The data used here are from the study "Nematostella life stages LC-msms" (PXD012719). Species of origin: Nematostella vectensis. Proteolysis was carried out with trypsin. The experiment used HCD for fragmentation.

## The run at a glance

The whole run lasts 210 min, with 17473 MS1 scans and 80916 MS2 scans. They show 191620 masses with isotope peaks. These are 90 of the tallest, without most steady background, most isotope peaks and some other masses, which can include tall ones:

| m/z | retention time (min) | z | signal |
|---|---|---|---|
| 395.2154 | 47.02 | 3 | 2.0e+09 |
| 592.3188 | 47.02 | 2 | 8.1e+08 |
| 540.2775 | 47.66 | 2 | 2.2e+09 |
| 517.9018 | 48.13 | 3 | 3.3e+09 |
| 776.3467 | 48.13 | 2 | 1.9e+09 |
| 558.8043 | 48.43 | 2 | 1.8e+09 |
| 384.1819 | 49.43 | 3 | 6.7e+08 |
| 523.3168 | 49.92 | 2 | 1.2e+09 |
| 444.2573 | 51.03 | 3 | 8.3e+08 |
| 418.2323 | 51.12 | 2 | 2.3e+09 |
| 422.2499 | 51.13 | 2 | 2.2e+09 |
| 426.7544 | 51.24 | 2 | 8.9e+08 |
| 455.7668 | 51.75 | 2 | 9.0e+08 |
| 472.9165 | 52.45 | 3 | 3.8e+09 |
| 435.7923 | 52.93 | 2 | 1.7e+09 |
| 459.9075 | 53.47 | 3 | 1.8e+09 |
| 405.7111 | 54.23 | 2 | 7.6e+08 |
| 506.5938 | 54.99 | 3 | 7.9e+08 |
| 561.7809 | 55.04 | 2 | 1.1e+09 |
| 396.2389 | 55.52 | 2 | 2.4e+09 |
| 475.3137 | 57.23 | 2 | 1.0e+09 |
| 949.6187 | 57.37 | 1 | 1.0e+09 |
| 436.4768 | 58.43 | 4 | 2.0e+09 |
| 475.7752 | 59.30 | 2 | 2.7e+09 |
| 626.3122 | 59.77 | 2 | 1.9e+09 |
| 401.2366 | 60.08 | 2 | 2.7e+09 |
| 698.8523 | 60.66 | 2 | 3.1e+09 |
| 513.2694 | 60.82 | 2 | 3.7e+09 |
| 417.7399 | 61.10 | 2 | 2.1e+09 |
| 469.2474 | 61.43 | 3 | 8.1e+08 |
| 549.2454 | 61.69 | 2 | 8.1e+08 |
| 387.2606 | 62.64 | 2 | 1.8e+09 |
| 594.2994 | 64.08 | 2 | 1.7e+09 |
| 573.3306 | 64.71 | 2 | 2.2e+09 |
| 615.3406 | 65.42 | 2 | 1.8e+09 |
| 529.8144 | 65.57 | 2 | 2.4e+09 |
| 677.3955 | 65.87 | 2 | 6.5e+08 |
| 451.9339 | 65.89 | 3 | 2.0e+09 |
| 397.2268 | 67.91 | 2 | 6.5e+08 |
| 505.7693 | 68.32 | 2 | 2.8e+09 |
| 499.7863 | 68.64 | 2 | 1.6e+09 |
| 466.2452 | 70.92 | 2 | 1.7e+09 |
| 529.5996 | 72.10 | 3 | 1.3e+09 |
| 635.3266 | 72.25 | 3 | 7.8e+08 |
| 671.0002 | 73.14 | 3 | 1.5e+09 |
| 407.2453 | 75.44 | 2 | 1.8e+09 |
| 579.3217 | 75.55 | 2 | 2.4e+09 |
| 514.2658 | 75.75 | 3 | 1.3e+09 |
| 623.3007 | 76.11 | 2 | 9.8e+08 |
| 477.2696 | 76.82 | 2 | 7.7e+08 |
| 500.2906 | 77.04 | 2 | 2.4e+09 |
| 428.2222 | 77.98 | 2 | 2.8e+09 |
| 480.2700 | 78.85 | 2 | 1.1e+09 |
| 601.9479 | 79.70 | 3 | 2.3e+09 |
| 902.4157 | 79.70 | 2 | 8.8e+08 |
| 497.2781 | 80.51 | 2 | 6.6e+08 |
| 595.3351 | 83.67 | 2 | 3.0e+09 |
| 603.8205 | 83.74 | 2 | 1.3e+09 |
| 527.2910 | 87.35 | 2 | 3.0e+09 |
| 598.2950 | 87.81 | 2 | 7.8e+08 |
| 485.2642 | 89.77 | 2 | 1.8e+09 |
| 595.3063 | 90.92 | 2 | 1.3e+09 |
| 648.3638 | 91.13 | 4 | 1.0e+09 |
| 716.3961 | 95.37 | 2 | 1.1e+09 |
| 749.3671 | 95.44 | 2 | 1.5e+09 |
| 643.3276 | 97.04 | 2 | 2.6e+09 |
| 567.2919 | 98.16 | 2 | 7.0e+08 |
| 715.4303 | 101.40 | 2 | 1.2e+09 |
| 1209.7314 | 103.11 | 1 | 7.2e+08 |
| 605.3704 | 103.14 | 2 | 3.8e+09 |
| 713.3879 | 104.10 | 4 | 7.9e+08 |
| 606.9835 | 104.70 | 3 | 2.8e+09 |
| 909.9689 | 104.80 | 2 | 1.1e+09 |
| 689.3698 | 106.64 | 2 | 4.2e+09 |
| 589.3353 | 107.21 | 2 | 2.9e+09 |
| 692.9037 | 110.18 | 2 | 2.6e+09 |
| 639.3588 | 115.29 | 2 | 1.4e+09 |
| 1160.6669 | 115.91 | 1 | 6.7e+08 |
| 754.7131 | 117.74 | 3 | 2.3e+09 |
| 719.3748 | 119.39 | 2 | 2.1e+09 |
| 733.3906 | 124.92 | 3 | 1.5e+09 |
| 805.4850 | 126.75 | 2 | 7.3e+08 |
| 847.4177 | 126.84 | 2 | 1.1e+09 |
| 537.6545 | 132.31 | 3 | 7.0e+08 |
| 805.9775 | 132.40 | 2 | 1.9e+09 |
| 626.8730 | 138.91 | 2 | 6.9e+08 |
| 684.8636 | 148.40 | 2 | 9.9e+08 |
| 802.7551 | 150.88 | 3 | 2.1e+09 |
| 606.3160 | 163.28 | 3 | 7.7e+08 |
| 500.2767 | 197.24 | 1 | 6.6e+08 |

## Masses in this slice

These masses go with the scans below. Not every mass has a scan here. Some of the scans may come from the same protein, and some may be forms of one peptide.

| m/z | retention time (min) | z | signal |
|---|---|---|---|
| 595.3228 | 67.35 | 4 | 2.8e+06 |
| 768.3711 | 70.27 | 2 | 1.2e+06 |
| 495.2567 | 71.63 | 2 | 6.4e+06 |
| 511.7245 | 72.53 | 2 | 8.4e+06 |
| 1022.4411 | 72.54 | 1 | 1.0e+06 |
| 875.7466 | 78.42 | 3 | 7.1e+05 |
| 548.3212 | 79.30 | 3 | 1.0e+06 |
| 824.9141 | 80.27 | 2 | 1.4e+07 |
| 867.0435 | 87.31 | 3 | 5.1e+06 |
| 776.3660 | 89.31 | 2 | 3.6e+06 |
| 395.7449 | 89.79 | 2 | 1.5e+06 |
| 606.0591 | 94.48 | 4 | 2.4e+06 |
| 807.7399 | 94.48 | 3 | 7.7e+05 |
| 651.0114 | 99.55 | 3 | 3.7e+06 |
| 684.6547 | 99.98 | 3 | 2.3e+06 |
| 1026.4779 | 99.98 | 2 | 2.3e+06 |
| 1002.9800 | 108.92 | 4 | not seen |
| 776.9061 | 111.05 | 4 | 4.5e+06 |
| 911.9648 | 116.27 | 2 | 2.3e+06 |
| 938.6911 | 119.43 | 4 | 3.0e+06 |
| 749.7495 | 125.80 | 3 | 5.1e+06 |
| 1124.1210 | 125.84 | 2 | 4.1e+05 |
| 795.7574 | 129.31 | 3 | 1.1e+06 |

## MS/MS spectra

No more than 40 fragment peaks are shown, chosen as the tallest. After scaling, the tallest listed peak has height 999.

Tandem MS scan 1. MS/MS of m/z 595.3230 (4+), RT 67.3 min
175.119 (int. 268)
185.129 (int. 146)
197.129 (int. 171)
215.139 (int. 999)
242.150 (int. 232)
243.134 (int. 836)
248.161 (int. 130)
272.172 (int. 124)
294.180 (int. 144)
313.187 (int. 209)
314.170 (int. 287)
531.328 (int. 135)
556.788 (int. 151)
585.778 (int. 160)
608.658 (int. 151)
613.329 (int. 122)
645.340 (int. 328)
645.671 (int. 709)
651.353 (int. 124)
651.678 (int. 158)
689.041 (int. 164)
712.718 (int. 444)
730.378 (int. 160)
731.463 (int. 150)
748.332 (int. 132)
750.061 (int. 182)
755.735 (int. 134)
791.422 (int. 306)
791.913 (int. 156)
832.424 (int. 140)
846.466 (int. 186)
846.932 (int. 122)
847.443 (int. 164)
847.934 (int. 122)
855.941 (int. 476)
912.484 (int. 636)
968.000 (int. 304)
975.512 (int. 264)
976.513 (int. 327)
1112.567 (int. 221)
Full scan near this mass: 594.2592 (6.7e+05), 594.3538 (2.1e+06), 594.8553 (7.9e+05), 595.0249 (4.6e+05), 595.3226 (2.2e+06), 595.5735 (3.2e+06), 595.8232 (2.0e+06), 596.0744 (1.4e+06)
Matches: unassigned

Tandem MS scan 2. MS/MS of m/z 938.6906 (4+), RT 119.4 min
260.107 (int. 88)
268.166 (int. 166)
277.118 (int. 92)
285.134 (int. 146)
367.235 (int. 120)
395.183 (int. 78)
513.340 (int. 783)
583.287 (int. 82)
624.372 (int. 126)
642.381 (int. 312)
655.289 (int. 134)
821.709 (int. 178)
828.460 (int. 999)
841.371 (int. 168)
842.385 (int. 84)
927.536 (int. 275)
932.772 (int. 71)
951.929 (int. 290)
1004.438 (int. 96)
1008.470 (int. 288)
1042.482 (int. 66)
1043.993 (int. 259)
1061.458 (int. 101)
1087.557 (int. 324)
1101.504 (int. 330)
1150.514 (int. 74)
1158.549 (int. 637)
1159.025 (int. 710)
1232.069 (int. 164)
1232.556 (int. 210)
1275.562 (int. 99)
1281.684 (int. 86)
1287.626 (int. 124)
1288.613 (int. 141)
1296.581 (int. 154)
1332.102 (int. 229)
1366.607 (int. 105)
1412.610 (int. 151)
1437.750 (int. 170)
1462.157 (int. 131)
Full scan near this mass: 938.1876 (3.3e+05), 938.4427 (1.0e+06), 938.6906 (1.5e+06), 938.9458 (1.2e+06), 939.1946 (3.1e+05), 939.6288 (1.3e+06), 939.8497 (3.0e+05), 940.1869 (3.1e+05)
Matches:
1. HFQGGQWYGVDINREDIADNFEAC[Carbamidomethyl]VWEPAVVK via the M+2 peak - moderate, 80%
2. HFQGGQWYGVDINREDIADN[Deamidated]FEAC[Carbamidomethyl]VWEPAVVK via the M+1 peak - very low, 20%
Marked peaks for the leading candidate: 260.107 -> int. C[Carbamidomethyl]V, 268.166 -> int. PAV, 277.118 -> int. FE, 285.134 -> b2, 367.235 -> int. PAVV, 395.183 -> b3-H2O, 513.340 -> y5, 624.372 -> y6-H2O, 642.381 -> y6, 655.289 -> b6, 821.709 -> b21+++, 828.460 -> y7, 841.371 -> b7, 927.536 -> y8, 951.929 -> b16++, 1004.438 -> b8, 1008.470 -> b17++, 1043.993 -> b18++, 1061.458 -> b9, 1087.557 -> y9, 1101.504 -> b19++, 1232.069 -> b21++, 1275.562 -> b11, 1287.626 -> y11, 1296.581 -> b22++, 1332.102 -> b23++

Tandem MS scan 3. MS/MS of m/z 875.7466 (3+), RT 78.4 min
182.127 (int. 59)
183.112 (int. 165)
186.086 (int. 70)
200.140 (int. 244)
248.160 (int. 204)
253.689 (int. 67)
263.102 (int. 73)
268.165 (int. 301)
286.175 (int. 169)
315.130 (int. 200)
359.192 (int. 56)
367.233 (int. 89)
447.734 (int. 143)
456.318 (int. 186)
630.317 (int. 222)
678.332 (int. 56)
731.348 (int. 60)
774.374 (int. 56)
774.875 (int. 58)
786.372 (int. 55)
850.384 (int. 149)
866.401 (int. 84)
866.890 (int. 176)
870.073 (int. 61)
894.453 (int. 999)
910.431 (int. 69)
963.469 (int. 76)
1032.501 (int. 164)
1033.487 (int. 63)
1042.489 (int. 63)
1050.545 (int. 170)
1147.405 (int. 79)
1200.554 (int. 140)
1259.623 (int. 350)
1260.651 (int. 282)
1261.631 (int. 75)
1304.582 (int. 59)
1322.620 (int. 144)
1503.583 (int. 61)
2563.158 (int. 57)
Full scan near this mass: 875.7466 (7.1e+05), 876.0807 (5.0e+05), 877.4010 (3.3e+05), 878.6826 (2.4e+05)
Matches:
1. QVTSEEGQSKADEWGVPYVETSAK - low, 60%
Marked peaks: 200.140 -> a2, 315.130 -> int. EGQ, 447.734 -> y8++, 866.401 -> b16++, 870.073 -> p-NH3+++, 894.453 -> y8, 1032.501 -> y19-NH3++, 1050.545 -> y10

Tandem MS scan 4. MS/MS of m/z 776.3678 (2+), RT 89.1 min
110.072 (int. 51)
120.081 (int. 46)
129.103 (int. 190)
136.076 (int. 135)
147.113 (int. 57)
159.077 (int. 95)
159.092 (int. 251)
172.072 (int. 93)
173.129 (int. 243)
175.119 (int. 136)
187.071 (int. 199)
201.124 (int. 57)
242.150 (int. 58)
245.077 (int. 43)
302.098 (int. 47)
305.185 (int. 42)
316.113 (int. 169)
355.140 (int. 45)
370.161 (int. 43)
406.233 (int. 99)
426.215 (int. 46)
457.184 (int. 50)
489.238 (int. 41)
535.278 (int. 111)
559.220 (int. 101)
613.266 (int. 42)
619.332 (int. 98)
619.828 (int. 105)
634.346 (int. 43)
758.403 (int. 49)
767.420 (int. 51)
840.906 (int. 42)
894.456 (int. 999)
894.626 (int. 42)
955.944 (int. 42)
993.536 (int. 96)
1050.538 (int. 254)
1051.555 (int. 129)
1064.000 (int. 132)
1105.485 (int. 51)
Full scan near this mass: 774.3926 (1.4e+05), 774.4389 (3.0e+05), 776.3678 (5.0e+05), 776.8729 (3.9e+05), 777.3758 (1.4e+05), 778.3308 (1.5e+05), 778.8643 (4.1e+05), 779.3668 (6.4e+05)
Matches:
1. ADEWGVPYVETSAK - very high, 99%
Marked peaks: 129.103 -> y1-H2O, 136.076 -> Y immonium, 147.113 -> y1, 159.077 -> a2, 159.092 -> W immonium, 187.071 -> b2, 201.124 -> y2-NH3, 245.077 -> int. DE, 305.185 -> y3, 316.113 -> b3, 406.233 -> y4, 489.238 -> int. PYVE, 535.278 -> y5, 559.220 -> b5, 634.346 -> y6, 894.456 -> y8, 993.536 -> y9, 1050.538 -> y10

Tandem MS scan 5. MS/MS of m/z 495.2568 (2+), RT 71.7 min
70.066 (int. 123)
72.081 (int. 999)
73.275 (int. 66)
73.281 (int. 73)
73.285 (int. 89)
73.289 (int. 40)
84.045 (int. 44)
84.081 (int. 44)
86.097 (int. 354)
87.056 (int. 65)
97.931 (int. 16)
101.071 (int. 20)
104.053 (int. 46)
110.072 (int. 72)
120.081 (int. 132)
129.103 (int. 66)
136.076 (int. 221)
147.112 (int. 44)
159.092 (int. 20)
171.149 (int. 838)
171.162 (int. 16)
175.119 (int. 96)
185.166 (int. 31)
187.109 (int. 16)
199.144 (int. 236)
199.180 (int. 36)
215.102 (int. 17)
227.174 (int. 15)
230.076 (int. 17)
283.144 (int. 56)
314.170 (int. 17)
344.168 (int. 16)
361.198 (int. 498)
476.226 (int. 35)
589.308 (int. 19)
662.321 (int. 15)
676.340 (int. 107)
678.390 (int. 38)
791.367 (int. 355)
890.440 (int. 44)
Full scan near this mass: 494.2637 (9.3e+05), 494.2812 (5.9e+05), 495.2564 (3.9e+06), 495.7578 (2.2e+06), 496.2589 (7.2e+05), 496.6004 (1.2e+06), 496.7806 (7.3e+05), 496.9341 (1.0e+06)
Matches:
1. VVDSIDWR - very high, 99%
Marked peaks: 72.081 -> V immonium, 86.097 -> L/I immonium, 159.092 -> W immonium, 171.149 -> a2, 175.119 -> y1, 187.109 -> int. VD-CO, 199.144 -> b2, 215.102 -> int. VD, 314.170 -> b3, 344.168 -> y2-NH3, 361.198 -> y2, 476.226 -> y3, 589.308 -> y4, 676.340 -> y5, 791.367 -> y6, 890.440 -> y7

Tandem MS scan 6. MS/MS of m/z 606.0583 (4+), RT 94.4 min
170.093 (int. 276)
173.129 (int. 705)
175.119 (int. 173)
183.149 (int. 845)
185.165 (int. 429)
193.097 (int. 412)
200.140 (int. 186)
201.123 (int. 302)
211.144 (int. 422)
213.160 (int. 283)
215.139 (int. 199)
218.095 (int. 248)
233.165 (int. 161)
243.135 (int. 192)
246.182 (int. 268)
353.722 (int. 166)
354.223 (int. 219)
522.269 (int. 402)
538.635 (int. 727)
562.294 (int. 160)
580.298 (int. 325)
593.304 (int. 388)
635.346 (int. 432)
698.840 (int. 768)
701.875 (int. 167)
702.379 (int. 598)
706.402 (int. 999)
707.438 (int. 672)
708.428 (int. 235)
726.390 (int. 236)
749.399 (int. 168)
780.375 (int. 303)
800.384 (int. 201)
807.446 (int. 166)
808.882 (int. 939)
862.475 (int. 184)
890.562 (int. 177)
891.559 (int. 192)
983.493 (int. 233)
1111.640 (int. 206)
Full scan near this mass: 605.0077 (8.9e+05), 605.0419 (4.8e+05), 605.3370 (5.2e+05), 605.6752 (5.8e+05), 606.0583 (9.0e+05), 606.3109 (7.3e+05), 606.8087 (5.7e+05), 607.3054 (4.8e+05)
Matches:
1. LDHGVLAVGYGTDDGKDYWLVK - high, 90%
Marked peaks: 201.123 -> a2, 246.182 -> y2, 522.269 -> b5, 562.294 -> y9++, 635.346 -> b6, 698.840 -> y12++, 706.402 -> b7, 780.375 -> y13++, 800.384 -> y14-NH3++, 808.882 -> y14++, 862.475 -> b9

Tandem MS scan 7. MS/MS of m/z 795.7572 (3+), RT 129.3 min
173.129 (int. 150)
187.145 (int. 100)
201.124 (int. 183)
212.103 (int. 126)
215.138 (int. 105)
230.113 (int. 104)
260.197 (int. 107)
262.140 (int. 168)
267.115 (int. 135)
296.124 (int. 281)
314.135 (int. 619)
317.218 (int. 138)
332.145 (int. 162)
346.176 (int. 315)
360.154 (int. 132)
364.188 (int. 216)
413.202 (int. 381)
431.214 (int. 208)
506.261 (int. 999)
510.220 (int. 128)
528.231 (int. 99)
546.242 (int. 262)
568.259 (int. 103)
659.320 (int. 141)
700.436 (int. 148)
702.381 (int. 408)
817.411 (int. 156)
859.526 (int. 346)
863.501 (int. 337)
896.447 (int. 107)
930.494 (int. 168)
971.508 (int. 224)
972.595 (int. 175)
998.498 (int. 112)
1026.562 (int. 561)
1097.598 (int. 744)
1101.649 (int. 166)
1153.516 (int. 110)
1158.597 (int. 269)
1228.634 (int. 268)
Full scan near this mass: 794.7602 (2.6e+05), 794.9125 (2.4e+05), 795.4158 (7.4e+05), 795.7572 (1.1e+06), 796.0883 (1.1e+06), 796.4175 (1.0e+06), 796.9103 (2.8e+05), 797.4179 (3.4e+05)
Matches:
1. LAMNHLGDMTSLEISQTLLGLK - low, 60%
Marked peaks: 260.197 -> y2, 317.218 -> y3, 859.526 -> y8, 1101.649 -> y10, 1153.516 -> b11-H2O

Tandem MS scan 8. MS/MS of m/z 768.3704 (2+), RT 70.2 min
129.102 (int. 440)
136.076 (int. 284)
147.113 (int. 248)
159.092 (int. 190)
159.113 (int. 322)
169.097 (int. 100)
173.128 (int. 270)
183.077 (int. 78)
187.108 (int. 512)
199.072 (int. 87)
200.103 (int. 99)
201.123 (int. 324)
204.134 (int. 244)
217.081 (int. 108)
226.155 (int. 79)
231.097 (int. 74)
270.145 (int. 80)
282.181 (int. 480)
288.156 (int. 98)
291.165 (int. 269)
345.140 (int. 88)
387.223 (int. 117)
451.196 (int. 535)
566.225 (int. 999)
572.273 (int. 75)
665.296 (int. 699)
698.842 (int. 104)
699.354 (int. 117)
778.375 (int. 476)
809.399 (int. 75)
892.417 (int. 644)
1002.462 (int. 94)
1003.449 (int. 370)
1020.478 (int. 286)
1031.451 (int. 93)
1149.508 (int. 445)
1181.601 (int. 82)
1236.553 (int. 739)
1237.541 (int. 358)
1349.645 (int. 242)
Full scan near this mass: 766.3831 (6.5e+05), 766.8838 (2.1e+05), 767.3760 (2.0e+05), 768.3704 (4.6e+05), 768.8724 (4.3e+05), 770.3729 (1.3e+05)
Matches:
1. VSLSEQNLVDC[Carbamidomethyl]SGK - very high, 99%
Marked peaks: 129.102 -> y1-H2O, 147.113 -> y1, 159.113 -> a2, 169.097 -> b2-H2O, 173.128 -> int. SL-CO, 187.108 -> b2, 199.072 -> int. SE-H2O, 201.123 -> int. SL, 204.134 -> y2, 217.081 -> int. SE, 270.145 -> int. SLS-H2O, 282.181 -> b3-H2O, 288.156 -> int. SLS, 291.165 -> y3, 345.140 -> int. SEQ, 387.223 -> b4, 451.196 -> y4, 566.225 -> y5, 665.296 -> y6, 778.375 -> y7, 892.417 -> y8, 1002.462 -> y9-H2O, 1003.449 -> y9-NH3, 1020.478 -> y9, 1149.508 -> y10, 1236.553 -> y11, 1349.645 -> y12

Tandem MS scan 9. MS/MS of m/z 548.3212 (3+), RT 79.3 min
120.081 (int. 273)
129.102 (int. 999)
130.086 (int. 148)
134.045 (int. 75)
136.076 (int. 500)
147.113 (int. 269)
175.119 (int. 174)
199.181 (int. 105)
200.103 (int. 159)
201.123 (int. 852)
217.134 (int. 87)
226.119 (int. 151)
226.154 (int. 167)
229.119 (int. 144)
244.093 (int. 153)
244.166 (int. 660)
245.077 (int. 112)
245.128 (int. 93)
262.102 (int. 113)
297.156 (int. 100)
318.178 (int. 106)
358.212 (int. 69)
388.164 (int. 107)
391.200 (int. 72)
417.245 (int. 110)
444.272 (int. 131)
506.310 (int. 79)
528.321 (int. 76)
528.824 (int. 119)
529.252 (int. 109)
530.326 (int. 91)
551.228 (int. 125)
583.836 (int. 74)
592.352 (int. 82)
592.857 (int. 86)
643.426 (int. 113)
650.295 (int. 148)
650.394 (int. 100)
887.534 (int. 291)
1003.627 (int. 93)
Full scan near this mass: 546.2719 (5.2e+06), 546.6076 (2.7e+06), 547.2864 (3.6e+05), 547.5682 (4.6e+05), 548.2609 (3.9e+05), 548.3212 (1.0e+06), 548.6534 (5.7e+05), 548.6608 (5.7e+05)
Matches:
1. VKGDDKIPFLLVGNK - high, 90%
Marked peaks: 120.081 -> F immonium, 129.102 -> y1-H2O, 130.086 -> y1-NH3, 147.113 -> y1, 318.178 -> y3, 358.212 -> int. IPF, 417.245 -> y4, 444.272 -> y8++, 530.326 -> y5, 887.534 -> y8

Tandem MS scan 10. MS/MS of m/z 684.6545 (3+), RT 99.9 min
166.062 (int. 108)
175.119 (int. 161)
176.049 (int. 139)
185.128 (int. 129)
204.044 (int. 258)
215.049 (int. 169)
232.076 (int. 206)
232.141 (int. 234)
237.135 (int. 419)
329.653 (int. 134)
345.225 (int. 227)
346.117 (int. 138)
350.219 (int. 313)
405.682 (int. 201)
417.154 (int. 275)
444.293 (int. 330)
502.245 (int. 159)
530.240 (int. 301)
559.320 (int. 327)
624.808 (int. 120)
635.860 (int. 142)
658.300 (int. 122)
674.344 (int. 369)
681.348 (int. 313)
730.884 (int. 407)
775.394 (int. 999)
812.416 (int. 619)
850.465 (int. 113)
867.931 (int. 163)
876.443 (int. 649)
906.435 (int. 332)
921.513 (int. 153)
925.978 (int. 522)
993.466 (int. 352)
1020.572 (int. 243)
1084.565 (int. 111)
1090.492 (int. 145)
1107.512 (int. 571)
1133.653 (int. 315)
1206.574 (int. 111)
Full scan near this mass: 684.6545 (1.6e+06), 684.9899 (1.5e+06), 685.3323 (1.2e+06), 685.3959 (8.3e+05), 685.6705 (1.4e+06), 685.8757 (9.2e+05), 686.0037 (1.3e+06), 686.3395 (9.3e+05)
Matches:
1. AC[Carbamidomethyl]GGAIQTSVNSMTDDVLGR - very high, 99%
Marked peaks: 175.119 -> y1, 185.128 -> int. AI, 232.076 -> b2, 232.141 -> y2, 345.225 -> y3, 346.117 -> b4, 417.154 -> b5, 444.293 -> y4, 502.245 -> a6, 530.240 -> b6, 559.320 -> y5, 658.300 -> b7, 674.344 -> y6, 775.394 -> y7, 906.435 -> y8, 993.466 -> y9, 1090.492 -> y10-NH3, 1107.512 -> y10, 1206.574 -> y11

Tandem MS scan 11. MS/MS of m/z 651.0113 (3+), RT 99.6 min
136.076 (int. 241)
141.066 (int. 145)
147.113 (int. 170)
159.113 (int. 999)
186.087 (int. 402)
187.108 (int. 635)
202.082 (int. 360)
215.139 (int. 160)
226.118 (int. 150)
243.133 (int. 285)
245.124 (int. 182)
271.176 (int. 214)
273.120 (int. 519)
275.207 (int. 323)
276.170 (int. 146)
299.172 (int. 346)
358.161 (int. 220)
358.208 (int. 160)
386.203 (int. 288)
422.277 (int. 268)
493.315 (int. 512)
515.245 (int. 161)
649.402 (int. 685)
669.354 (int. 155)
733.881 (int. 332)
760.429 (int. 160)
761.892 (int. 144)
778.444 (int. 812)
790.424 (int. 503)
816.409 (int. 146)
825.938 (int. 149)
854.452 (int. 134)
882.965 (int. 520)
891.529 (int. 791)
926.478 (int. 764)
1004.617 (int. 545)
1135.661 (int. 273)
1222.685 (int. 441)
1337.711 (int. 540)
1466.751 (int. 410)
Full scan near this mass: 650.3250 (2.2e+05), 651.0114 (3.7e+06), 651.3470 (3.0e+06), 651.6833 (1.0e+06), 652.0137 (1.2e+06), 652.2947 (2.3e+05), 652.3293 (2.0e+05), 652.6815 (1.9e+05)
Matches:
1. VSGGALEDSMLIEGVAFKK - very high, 99%
Marked peaks: 147.113 -> y1, 159.113 -> a2, 186.087 -> int. GGA, 187.108 -> b2, 202.082 -> int. SGG, 215.139 -> int. LE-CO, 226.118 -> b3-H2O, 243.133 -> int. LE, 273.120 -> int. SGGA, 275.207 -> y2, 276.170 -> int. FK, 299.172 -> int. GGAL, 358.161 -> int. LED, 422.277 -> y3, 493.315 -> y4, 649.402 -> y6, 669.354 -> y12++, 733.881 -> y13++, 760.429 -> y7-H2O, 778.444 -> y7, 790.424 -> y14++, 825.938 -> y15++, 854.452 -> y16++, 882.965 -> y17++, 891.529 -> y8, 926.478 -> y18++, 1004.617 -> y9, 1135.661 -> y10, 1222.685 -> y11, 1337.711 -> y12, 1466.751 -> y13

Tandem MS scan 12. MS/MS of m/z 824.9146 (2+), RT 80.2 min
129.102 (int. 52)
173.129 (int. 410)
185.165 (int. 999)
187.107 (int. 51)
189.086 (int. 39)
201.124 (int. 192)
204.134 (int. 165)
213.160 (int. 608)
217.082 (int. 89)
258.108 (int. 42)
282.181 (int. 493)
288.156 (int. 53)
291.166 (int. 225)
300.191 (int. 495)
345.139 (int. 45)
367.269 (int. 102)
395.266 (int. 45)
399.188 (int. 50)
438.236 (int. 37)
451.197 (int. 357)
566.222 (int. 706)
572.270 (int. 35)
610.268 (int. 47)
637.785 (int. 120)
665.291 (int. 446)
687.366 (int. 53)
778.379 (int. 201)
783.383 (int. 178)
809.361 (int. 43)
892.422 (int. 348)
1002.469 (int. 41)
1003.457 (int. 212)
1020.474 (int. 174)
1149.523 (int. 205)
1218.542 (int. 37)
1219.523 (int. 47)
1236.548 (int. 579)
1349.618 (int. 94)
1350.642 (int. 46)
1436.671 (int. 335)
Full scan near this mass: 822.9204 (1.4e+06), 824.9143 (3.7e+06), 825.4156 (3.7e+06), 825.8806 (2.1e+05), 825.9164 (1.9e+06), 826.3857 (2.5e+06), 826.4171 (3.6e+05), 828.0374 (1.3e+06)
Relative to scan 8, the neutral mass is about 113.09 Da heavier. The peaks in common include that scan's y5, y6, y7, y8, y9, y10, y11 and y12. Shifted by that mass: scan 8's b2 to 300.191 (b3 here).
Matches:
1. LVSLSEQNLVDC[Carbamidomethyl]SGK - very high, 99%
Marked peaks: 129.102 -> y1-H2O, 173.129 -> int. SL-CO, 185.165 -> a2, 187.107 -> y2-NH3, 189.086 -> int. SE-CO, 201.124 -> int. SL, 204.134 -> y2, 213.160 -> b2, 217.082 -> int. SE, 258.108 -> int. EQ, 282.181 -> b3-H2O, 288.156 -> int. SLS, 291.166 -> y3, 300.191 -> b3, 345.139 -> int. SEQ, 395.266 -> b4-H2O, 451.197 -> y4, 566.222 -> y5, 610.268 -> y11-NH3++, 665.291 -> y6, 778.379 -> y7, 892.422 -> y8, 1002.469 -> y9-H2O, 1003.457 -> y9-NH3, 1020.474 -> y9, 1149.523 -> y10, 1218.542 -> y11-H2O, 1219.523 -> y11-NH3, 1236.548 -> y11, 1349.618 -> y12, 1436.671 -> y13

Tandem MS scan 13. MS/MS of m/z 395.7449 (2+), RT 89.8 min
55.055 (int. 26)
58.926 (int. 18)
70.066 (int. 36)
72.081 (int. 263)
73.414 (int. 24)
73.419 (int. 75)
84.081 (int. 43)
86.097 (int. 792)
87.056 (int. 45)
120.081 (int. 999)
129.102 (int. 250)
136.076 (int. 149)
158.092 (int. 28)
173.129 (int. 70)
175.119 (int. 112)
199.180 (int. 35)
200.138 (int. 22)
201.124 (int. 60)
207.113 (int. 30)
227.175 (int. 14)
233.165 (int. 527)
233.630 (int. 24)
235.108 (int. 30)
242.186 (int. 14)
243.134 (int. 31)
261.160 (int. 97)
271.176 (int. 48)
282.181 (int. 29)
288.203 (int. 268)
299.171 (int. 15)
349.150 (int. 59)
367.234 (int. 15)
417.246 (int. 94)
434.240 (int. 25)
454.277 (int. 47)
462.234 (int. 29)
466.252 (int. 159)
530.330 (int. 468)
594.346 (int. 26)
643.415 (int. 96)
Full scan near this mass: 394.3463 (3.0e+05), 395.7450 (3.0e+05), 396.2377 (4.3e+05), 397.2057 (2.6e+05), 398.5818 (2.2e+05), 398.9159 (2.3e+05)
Matches:
1. FLLVGNK - high, 85%
Marked peaks: 72.081 -> V immonium, 84.081 -> K-NH3 immonium, 86.097 -> L/I immonium, 87.056 -> N immonium, 120.081 -> F immonium, 129.102 -> y1-H2O, 199.180 -> int. LL-CO, 227.175 -> int. LL, 233.165 -> a2, 261.160 -> b2, 417.246 -> y4, 530.330 -> b5, 643.415 -> y6

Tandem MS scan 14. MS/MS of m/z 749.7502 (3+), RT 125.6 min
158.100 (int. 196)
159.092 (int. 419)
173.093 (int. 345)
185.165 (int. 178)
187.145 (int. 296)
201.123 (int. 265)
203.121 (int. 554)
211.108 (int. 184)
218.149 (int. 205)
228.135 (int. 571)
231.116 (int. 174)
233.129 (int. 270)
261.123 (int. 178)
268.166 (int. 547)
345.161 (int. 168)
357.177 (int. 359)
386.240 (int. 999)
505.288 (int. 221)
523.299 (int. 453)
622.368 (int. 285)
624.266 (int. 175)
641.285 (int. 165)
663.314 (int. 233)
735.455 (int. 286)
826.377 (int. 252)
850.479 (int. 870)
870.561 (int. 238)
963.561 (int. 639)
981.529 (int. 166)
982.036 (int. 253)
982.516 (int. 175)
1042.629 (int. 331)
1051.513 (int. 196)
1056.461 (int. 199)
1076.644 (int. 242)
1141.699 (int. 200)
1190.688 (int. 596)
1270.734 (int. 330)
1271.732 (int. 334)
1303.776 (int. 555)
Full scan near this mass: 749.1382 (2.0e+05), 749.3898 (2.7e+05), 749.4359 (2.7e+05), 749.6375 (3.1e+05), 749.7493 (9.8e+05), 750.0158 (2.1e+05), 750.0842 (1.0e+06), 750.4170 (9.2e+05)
Matches:
1. ATISNDGATIINLLDIVHPAAK - very high, 99%
Marked peaks: 173.093 -> b2, 201.123 -> y2-NH3, 218.149 -> y2, 228.135 -> int. IN, 268.166 -> b3-H2O, 386.240 -> y4, 523.299 -> y5, 622.368 -> y6, 641.285 -> b7-H2O, 735.455 -> y7, 850.479 -> y8, 963.561 -> y9, 981.529 -> y19++, 982.036 -> y19++ M+1, 1076.644 -> y10, 1190.688 -> y11, 1303.776 -> y12

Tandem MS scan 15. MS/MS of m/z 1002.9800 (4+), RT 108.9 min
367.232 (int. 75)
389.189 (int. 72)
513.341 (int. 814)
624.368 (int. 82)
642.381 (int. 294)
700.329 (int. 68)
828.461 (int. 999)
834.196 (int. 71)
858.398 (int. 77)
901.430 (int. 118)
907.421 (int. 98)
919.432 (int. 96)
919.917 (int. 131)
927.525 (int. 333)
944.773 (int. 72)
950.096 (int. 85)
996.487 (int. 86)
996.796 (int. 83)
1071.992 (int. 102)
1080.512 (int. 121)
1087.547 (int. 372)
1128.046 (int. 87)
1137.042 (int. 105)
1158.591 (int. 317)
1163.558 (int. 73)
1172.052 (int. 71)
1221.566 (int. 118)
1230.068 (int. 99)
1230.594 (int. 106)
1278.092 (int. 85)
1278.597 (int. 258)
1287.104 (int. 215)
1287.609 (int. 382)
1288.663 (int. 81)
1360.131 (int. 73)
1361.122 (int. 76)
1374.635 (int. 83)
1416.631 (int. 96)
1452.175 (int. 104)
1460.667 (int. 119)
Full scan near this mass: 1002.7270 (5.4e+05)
Matches:
1. QKHFQGGQWYGVDIN[Deamidated]REDIADNFEAC[Carbamidomethyl]VWEPAVVK via the M+2 peak - very low, 30%
2. QKHFQGGQWYGVDINREDIADNFEAC[Carbamidomethyl]VWEPAVVK via the M+3 peak - very low, 25%
3. QKHFQGGQWYGVDINREDIADN[Deamidated]FEAC[Carbamidomethyl]VWEPAVVK via the M+2 peak - very low, 10%
4. Q[Deamidated]KHFQGGQWYGVDINREDIADNFEAC[Carbamidomethyl]VWEPAVVK via the M+2 peak - very low, 10%
Marked peaks for the leading candidate: 367.232 -> int. PAVV, 513.341 -> y5, 624.368 -> y6-H2O, 642.381 -> y6, 700.329 -> b12-NH3++, 828.461 -> y7, 858.398 -> b22+++, 907.421 -> b23+++, 927.525 -> y8, 1071.992 -> b18-NH3++, 1080.512 -> b18++, 1087.547 -> y9, 1128.046 -> b19-H2O++, 1137.042 -> b19++, 1158.591 -> y10, 1163.558 -> b20-H2O++, 1221.566 -> b31+++, 1230.068 -> b21++, 1278.092 -> b22-H2O++, 1278.597 -> b22-NH3++, 1287.104 -> b22++, 1287.609 -> b33+++, 1416.631 -> b24-NH3++, 1452.175 -> b25-NH3++, 1460.667 -> b25++

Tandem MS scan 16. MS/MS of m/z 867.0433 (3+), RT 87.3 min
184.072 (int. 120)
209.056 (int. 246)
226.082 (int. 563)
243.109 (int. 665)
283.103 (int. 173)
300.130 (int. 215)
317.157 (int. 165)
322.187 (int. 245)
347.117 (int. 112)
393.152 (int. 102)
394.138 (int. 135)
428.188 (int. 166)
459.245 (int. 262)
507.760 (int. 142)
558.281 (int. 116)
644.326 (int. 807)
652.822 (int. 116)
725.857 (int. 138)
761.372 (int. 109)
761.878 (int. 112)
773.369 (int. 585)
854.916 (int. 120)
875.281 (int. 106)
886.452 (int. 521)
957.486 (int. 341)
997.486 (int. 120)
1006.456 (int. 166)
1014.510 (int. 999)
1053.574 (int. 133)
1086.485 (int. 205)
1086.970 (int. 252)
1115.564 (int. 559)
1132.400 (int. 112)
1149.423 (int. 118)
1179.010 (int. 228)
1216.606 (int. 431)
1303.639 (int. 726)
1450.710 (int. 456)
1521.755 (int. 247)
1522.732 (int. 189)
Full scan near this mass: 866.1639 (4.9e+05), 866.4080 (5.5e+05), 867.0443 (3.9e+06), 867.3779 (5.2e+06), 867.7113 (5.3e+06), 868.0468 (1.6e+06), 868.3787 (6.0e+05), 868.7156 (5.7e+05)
Matches:
1. NQGQC[Carbamidomethyl]GSC[Carbamidomethyl]WAFSTTGALEGQHFR - very high, 99%
Marked peaks: 226.082 -> b2-NH3, 243.109 -> b2, 283.103 -> b3-NH3, 300.130 -> b3, 322.187 -> y2, 347.117 -> int. C[Carbamidomethyl]W, 428.188 -> b4, 459.245 -> y3, 507.760 -> y9++, 558.281 -> y10++, 644.326 -> y5, 725.857 -> y13++, 761.372 -> y14++, 761.878 -> y14++ M+1, 773.369 -> y6, 875.281 -> b8-NH3, 886.452 -> y7, 957.486 -> y8, 997.486 -> y9-NH3, 1006.456 -> y18++, 1014.510 -> y9, 1115.564 -> y10, 1132.400 -> b10-NH3, 1149.423 -> b10, 1179.010 -> y21++, 1216.606 -> y11, 1303.639 -> y12, 1450.710 -> y13, 1521.755 -> y14

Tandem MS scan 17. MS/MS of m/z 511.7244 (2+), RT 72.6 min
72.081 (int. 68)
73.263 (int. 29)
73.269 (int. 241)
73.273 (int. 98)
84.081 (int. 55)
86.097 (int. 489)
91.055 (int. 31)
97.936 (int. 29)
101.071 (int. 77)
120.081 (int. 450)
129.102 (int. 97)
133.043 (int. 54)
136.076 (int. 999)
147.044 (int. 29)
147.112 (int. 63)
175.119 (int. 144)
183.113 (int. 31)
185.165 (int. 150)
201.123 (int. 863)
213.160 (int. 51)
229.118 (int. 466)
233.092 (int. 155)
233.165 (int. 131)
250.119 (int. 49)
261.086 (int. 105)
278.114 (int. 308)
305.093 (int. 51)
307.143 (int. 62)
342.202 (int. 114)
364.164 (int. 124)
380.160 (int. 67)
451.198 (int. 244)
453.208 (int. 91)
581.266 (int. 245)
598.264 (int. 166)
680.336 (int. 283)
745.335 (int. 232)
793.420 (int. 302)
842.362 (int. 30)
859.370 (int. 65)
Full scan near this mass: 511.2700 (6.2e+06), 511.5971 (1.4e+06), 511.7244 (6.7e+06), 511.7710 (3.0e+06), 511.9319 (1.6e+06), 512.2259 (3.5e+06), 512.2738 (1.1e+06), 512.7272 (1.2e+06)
Matches:
1. YNFFSGC[Carbamidomethyl]K - very high, 99%
Marked peaks: 84.081 -> K-NH3 immonium, 120.081 -> F immonium, 129.102 -> y1-H2O, 133.043 -> C(cam) immonium, 136.076 -> Y immonium, 147.112 -> y1, 250.119 -> a2, 261.086 -> b2-NH3, 278.114 -> b2, 305.093 -> int. SGC[Carbamidomethyl], 307.143 -> y2, 364.164 -> y3, 451.198 -> y4, 598.264 -> y5, 745.335 -> y6, 859.370 -> y7

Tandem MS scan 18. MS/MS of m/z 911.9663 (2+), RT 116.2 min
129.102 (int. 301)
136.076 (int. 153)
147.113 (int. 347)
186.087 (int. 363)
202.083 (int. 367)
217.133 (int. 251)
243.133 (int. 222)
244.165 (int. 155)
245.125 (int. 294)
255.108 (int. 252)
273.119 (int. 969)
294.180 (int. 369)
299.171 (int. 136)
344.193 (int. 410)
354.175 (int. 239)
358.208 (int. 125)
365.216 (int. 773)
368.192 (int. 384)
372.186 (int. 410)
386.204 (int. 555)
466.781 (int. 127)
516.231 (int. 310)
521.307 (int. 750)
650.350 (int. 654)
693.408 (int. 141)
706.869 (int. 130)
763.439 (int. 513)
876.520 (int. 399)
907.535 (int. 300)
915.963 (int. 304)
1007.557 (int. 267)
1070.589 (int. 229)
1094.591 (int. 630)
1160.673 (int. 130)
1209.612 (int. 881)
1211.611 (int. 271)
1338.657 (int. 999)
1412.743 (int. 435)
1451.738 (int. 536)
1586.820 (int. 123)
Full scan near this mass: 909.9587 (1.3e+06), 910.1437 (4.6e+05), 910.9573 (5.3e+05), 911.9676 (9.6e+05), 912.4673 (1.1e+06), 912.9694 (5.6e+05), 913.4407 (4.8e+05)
Compared with scan 11, the neutral mass is about 128.09 Da lighter. Shared peaks include scan 11's y1. Moved by the same mass: scan 11's y3 to 294.180 (y2 here), y4 to 365.216 (y3 here), y6 to 521.307 (y5 here), y7 to 650.350 (y6 here), y8 to 763.439 (y7 here).
Matches:
1. VSGGALEDSMLIEGVAFK - very high, 99%
Marked peaks: 129.102 -> y1-H2O, 147.113 -> y1, 186.087 -> int. GGA, 202.083 -> int. SGG, 243.133 -> int. LE, 273.119 -> int. SGGA, 294.180 -> y2, 299.171 -> int. GGAL, 344.193 -> a5, 354.175 -> b5-H2O, 365.216 -> y3, 372.186 -> b5, 521.307 -> y5, 650.350 -> y6, 763.439 -> y7, 876.520 -> y8, 1007.557 -> y9, 1094.591 -> y10, 1209.612 -> y11, 1338.657 -> y12, 1451.738 -> y13

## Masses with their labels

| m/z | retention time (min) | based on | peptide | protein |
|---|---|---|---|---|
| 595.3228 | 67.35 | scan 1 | not assigned | - |
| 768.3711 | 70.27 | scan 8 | VSLSEQNLVDC[Carbamidomethyl]SGK | Cathepsin L (A7RRL9) |
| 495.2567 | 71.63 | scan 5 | VVDSIDWR | Cathepsin L (A7RRL9) |
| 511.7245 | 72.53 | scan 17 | YNFFSGC[Carbamidomethyl]K | T-complex protein 1 subunit eta (A7RIF0) |
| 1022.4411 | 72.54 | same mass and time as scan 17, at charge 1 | YNFFSGC[Carbamidomethyl]K | T-complex protein 1 subunit eta (A7RIF0) |
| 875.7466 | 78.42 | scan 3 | QVTSEEGQSKADEWGVPYVETSAK (uncertain) | small monomeric GTPase (A7RRV2), if the peptide is right |
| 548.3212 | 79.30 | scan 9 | VKGDDKIPFLLVGNK | small monomeric GTPase (A7RRV2) |
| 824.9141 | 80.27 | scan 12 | LVSLSEQNLVDC[Carbamidomethyl]SGK | Cathepsin L (A7RRL9) |
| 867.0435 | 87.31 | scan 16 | NQGQC[Carbamidomethyl]GSC[Carbamidomethyl]WAFSTTGALEGQHFR | Cathepsin L (A7RRL9) |
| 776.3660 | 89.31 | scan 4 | ADEWGVPYVETSAK | small monomeric GTPase (A7RRV2) |
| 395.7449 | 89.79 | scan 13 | FLLVGNK | small monomeric GTPase (A7RRV2) |
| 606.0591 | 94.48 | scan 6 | LDHGVLAVGYGTDDGKDYWLVK | Cathepsin L (A7RRL9) |
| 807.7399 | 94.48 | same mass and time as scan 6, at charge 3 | LDHGVLAVGYGTDDGKDYWLVK | Cathepsin L (A7RRL9) |
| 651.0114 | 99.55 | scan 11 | VSGGALEDSMLIEGVAFKK | T-complex protein 1 subunit eta (A7RIF0) |
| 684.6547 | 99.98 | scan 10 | AC[Carbamidomethyl]GGAIQTSVNSMTDDVLGR | T-complex protein 1 subunit eta (A7RIF0) |
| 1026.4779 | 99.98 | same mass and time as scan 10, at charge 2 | AC[Carbamidomethyl]GGAIQTSVNSMTDDVLGR | T-complex protein 1 subunit eta (A7RIF0) |
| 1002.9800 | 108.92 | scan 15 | QKHFQGGQWYGVDIN[Deamidated]REDIADNFEAC[Carbamidomethyl]VWEPAVVK via the M+2 peak (only a guess) | T-complex protein 1 subunit eta (A7RIF0), if the peptide is right |
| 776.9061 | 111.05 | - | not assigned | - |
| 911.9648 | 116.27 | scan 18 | VSGGALEDSMLIEGVAFK | T-complex protein 1 subunit eta (A7RIF0) |
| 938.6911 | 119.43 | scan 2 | HFQGGQWYGVDINREDIADNFEAC[Carbamidomethyl]VWEPAVVK via the M+2 peak (uncertain) | T-complex protein 1 subunit eta (A7RIF0) |
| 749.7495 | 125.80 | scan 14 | ATISNDGATIINLLDIVHPAAK | T-complex protein 1 subunit eta (A7RIF0) |
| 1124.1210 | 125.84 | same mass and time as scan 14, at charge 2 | ATISNDGATIINLLDIVHPAAK | T-complex protein 1 subunit eta (A7RIF0) |
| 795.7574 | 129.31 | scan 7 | LAMNHLGDMTSLEISQTLLGLK (uncertain) | Cathepsin L (A7RRL9), if the peptide is right |

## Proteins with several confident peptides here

- Scans 2, 10, 11, 14, 17 and 18: 6 peptides of T-complex protein 1 subunit eta (NEMVEDRAFT_v1g238513, A7RIF0). These scans cover residues 55-76, 199-217, 324-343, 357-364 and 467-498 of its 545 residues. Scan 15 may belong here too.
- Scans 4, 9 and 13: 3 peptides of small monomeric GTPase (NEMVEDRAFT_v1g181274, A7RRV2). These scans cover residues 111-125 and 143-156 of its 200 residues. Scan 3 may belong here too.
- Scans 5, 6, 8, 12 and 16: 5 peptides of Cathepsin L (NEMVEDRAFT_v1g181181, A7RRL9). These scans cover residues 115-122, 132-154, 159-173 and 276-297 of its 331 residues. Scan 7 may belong here too.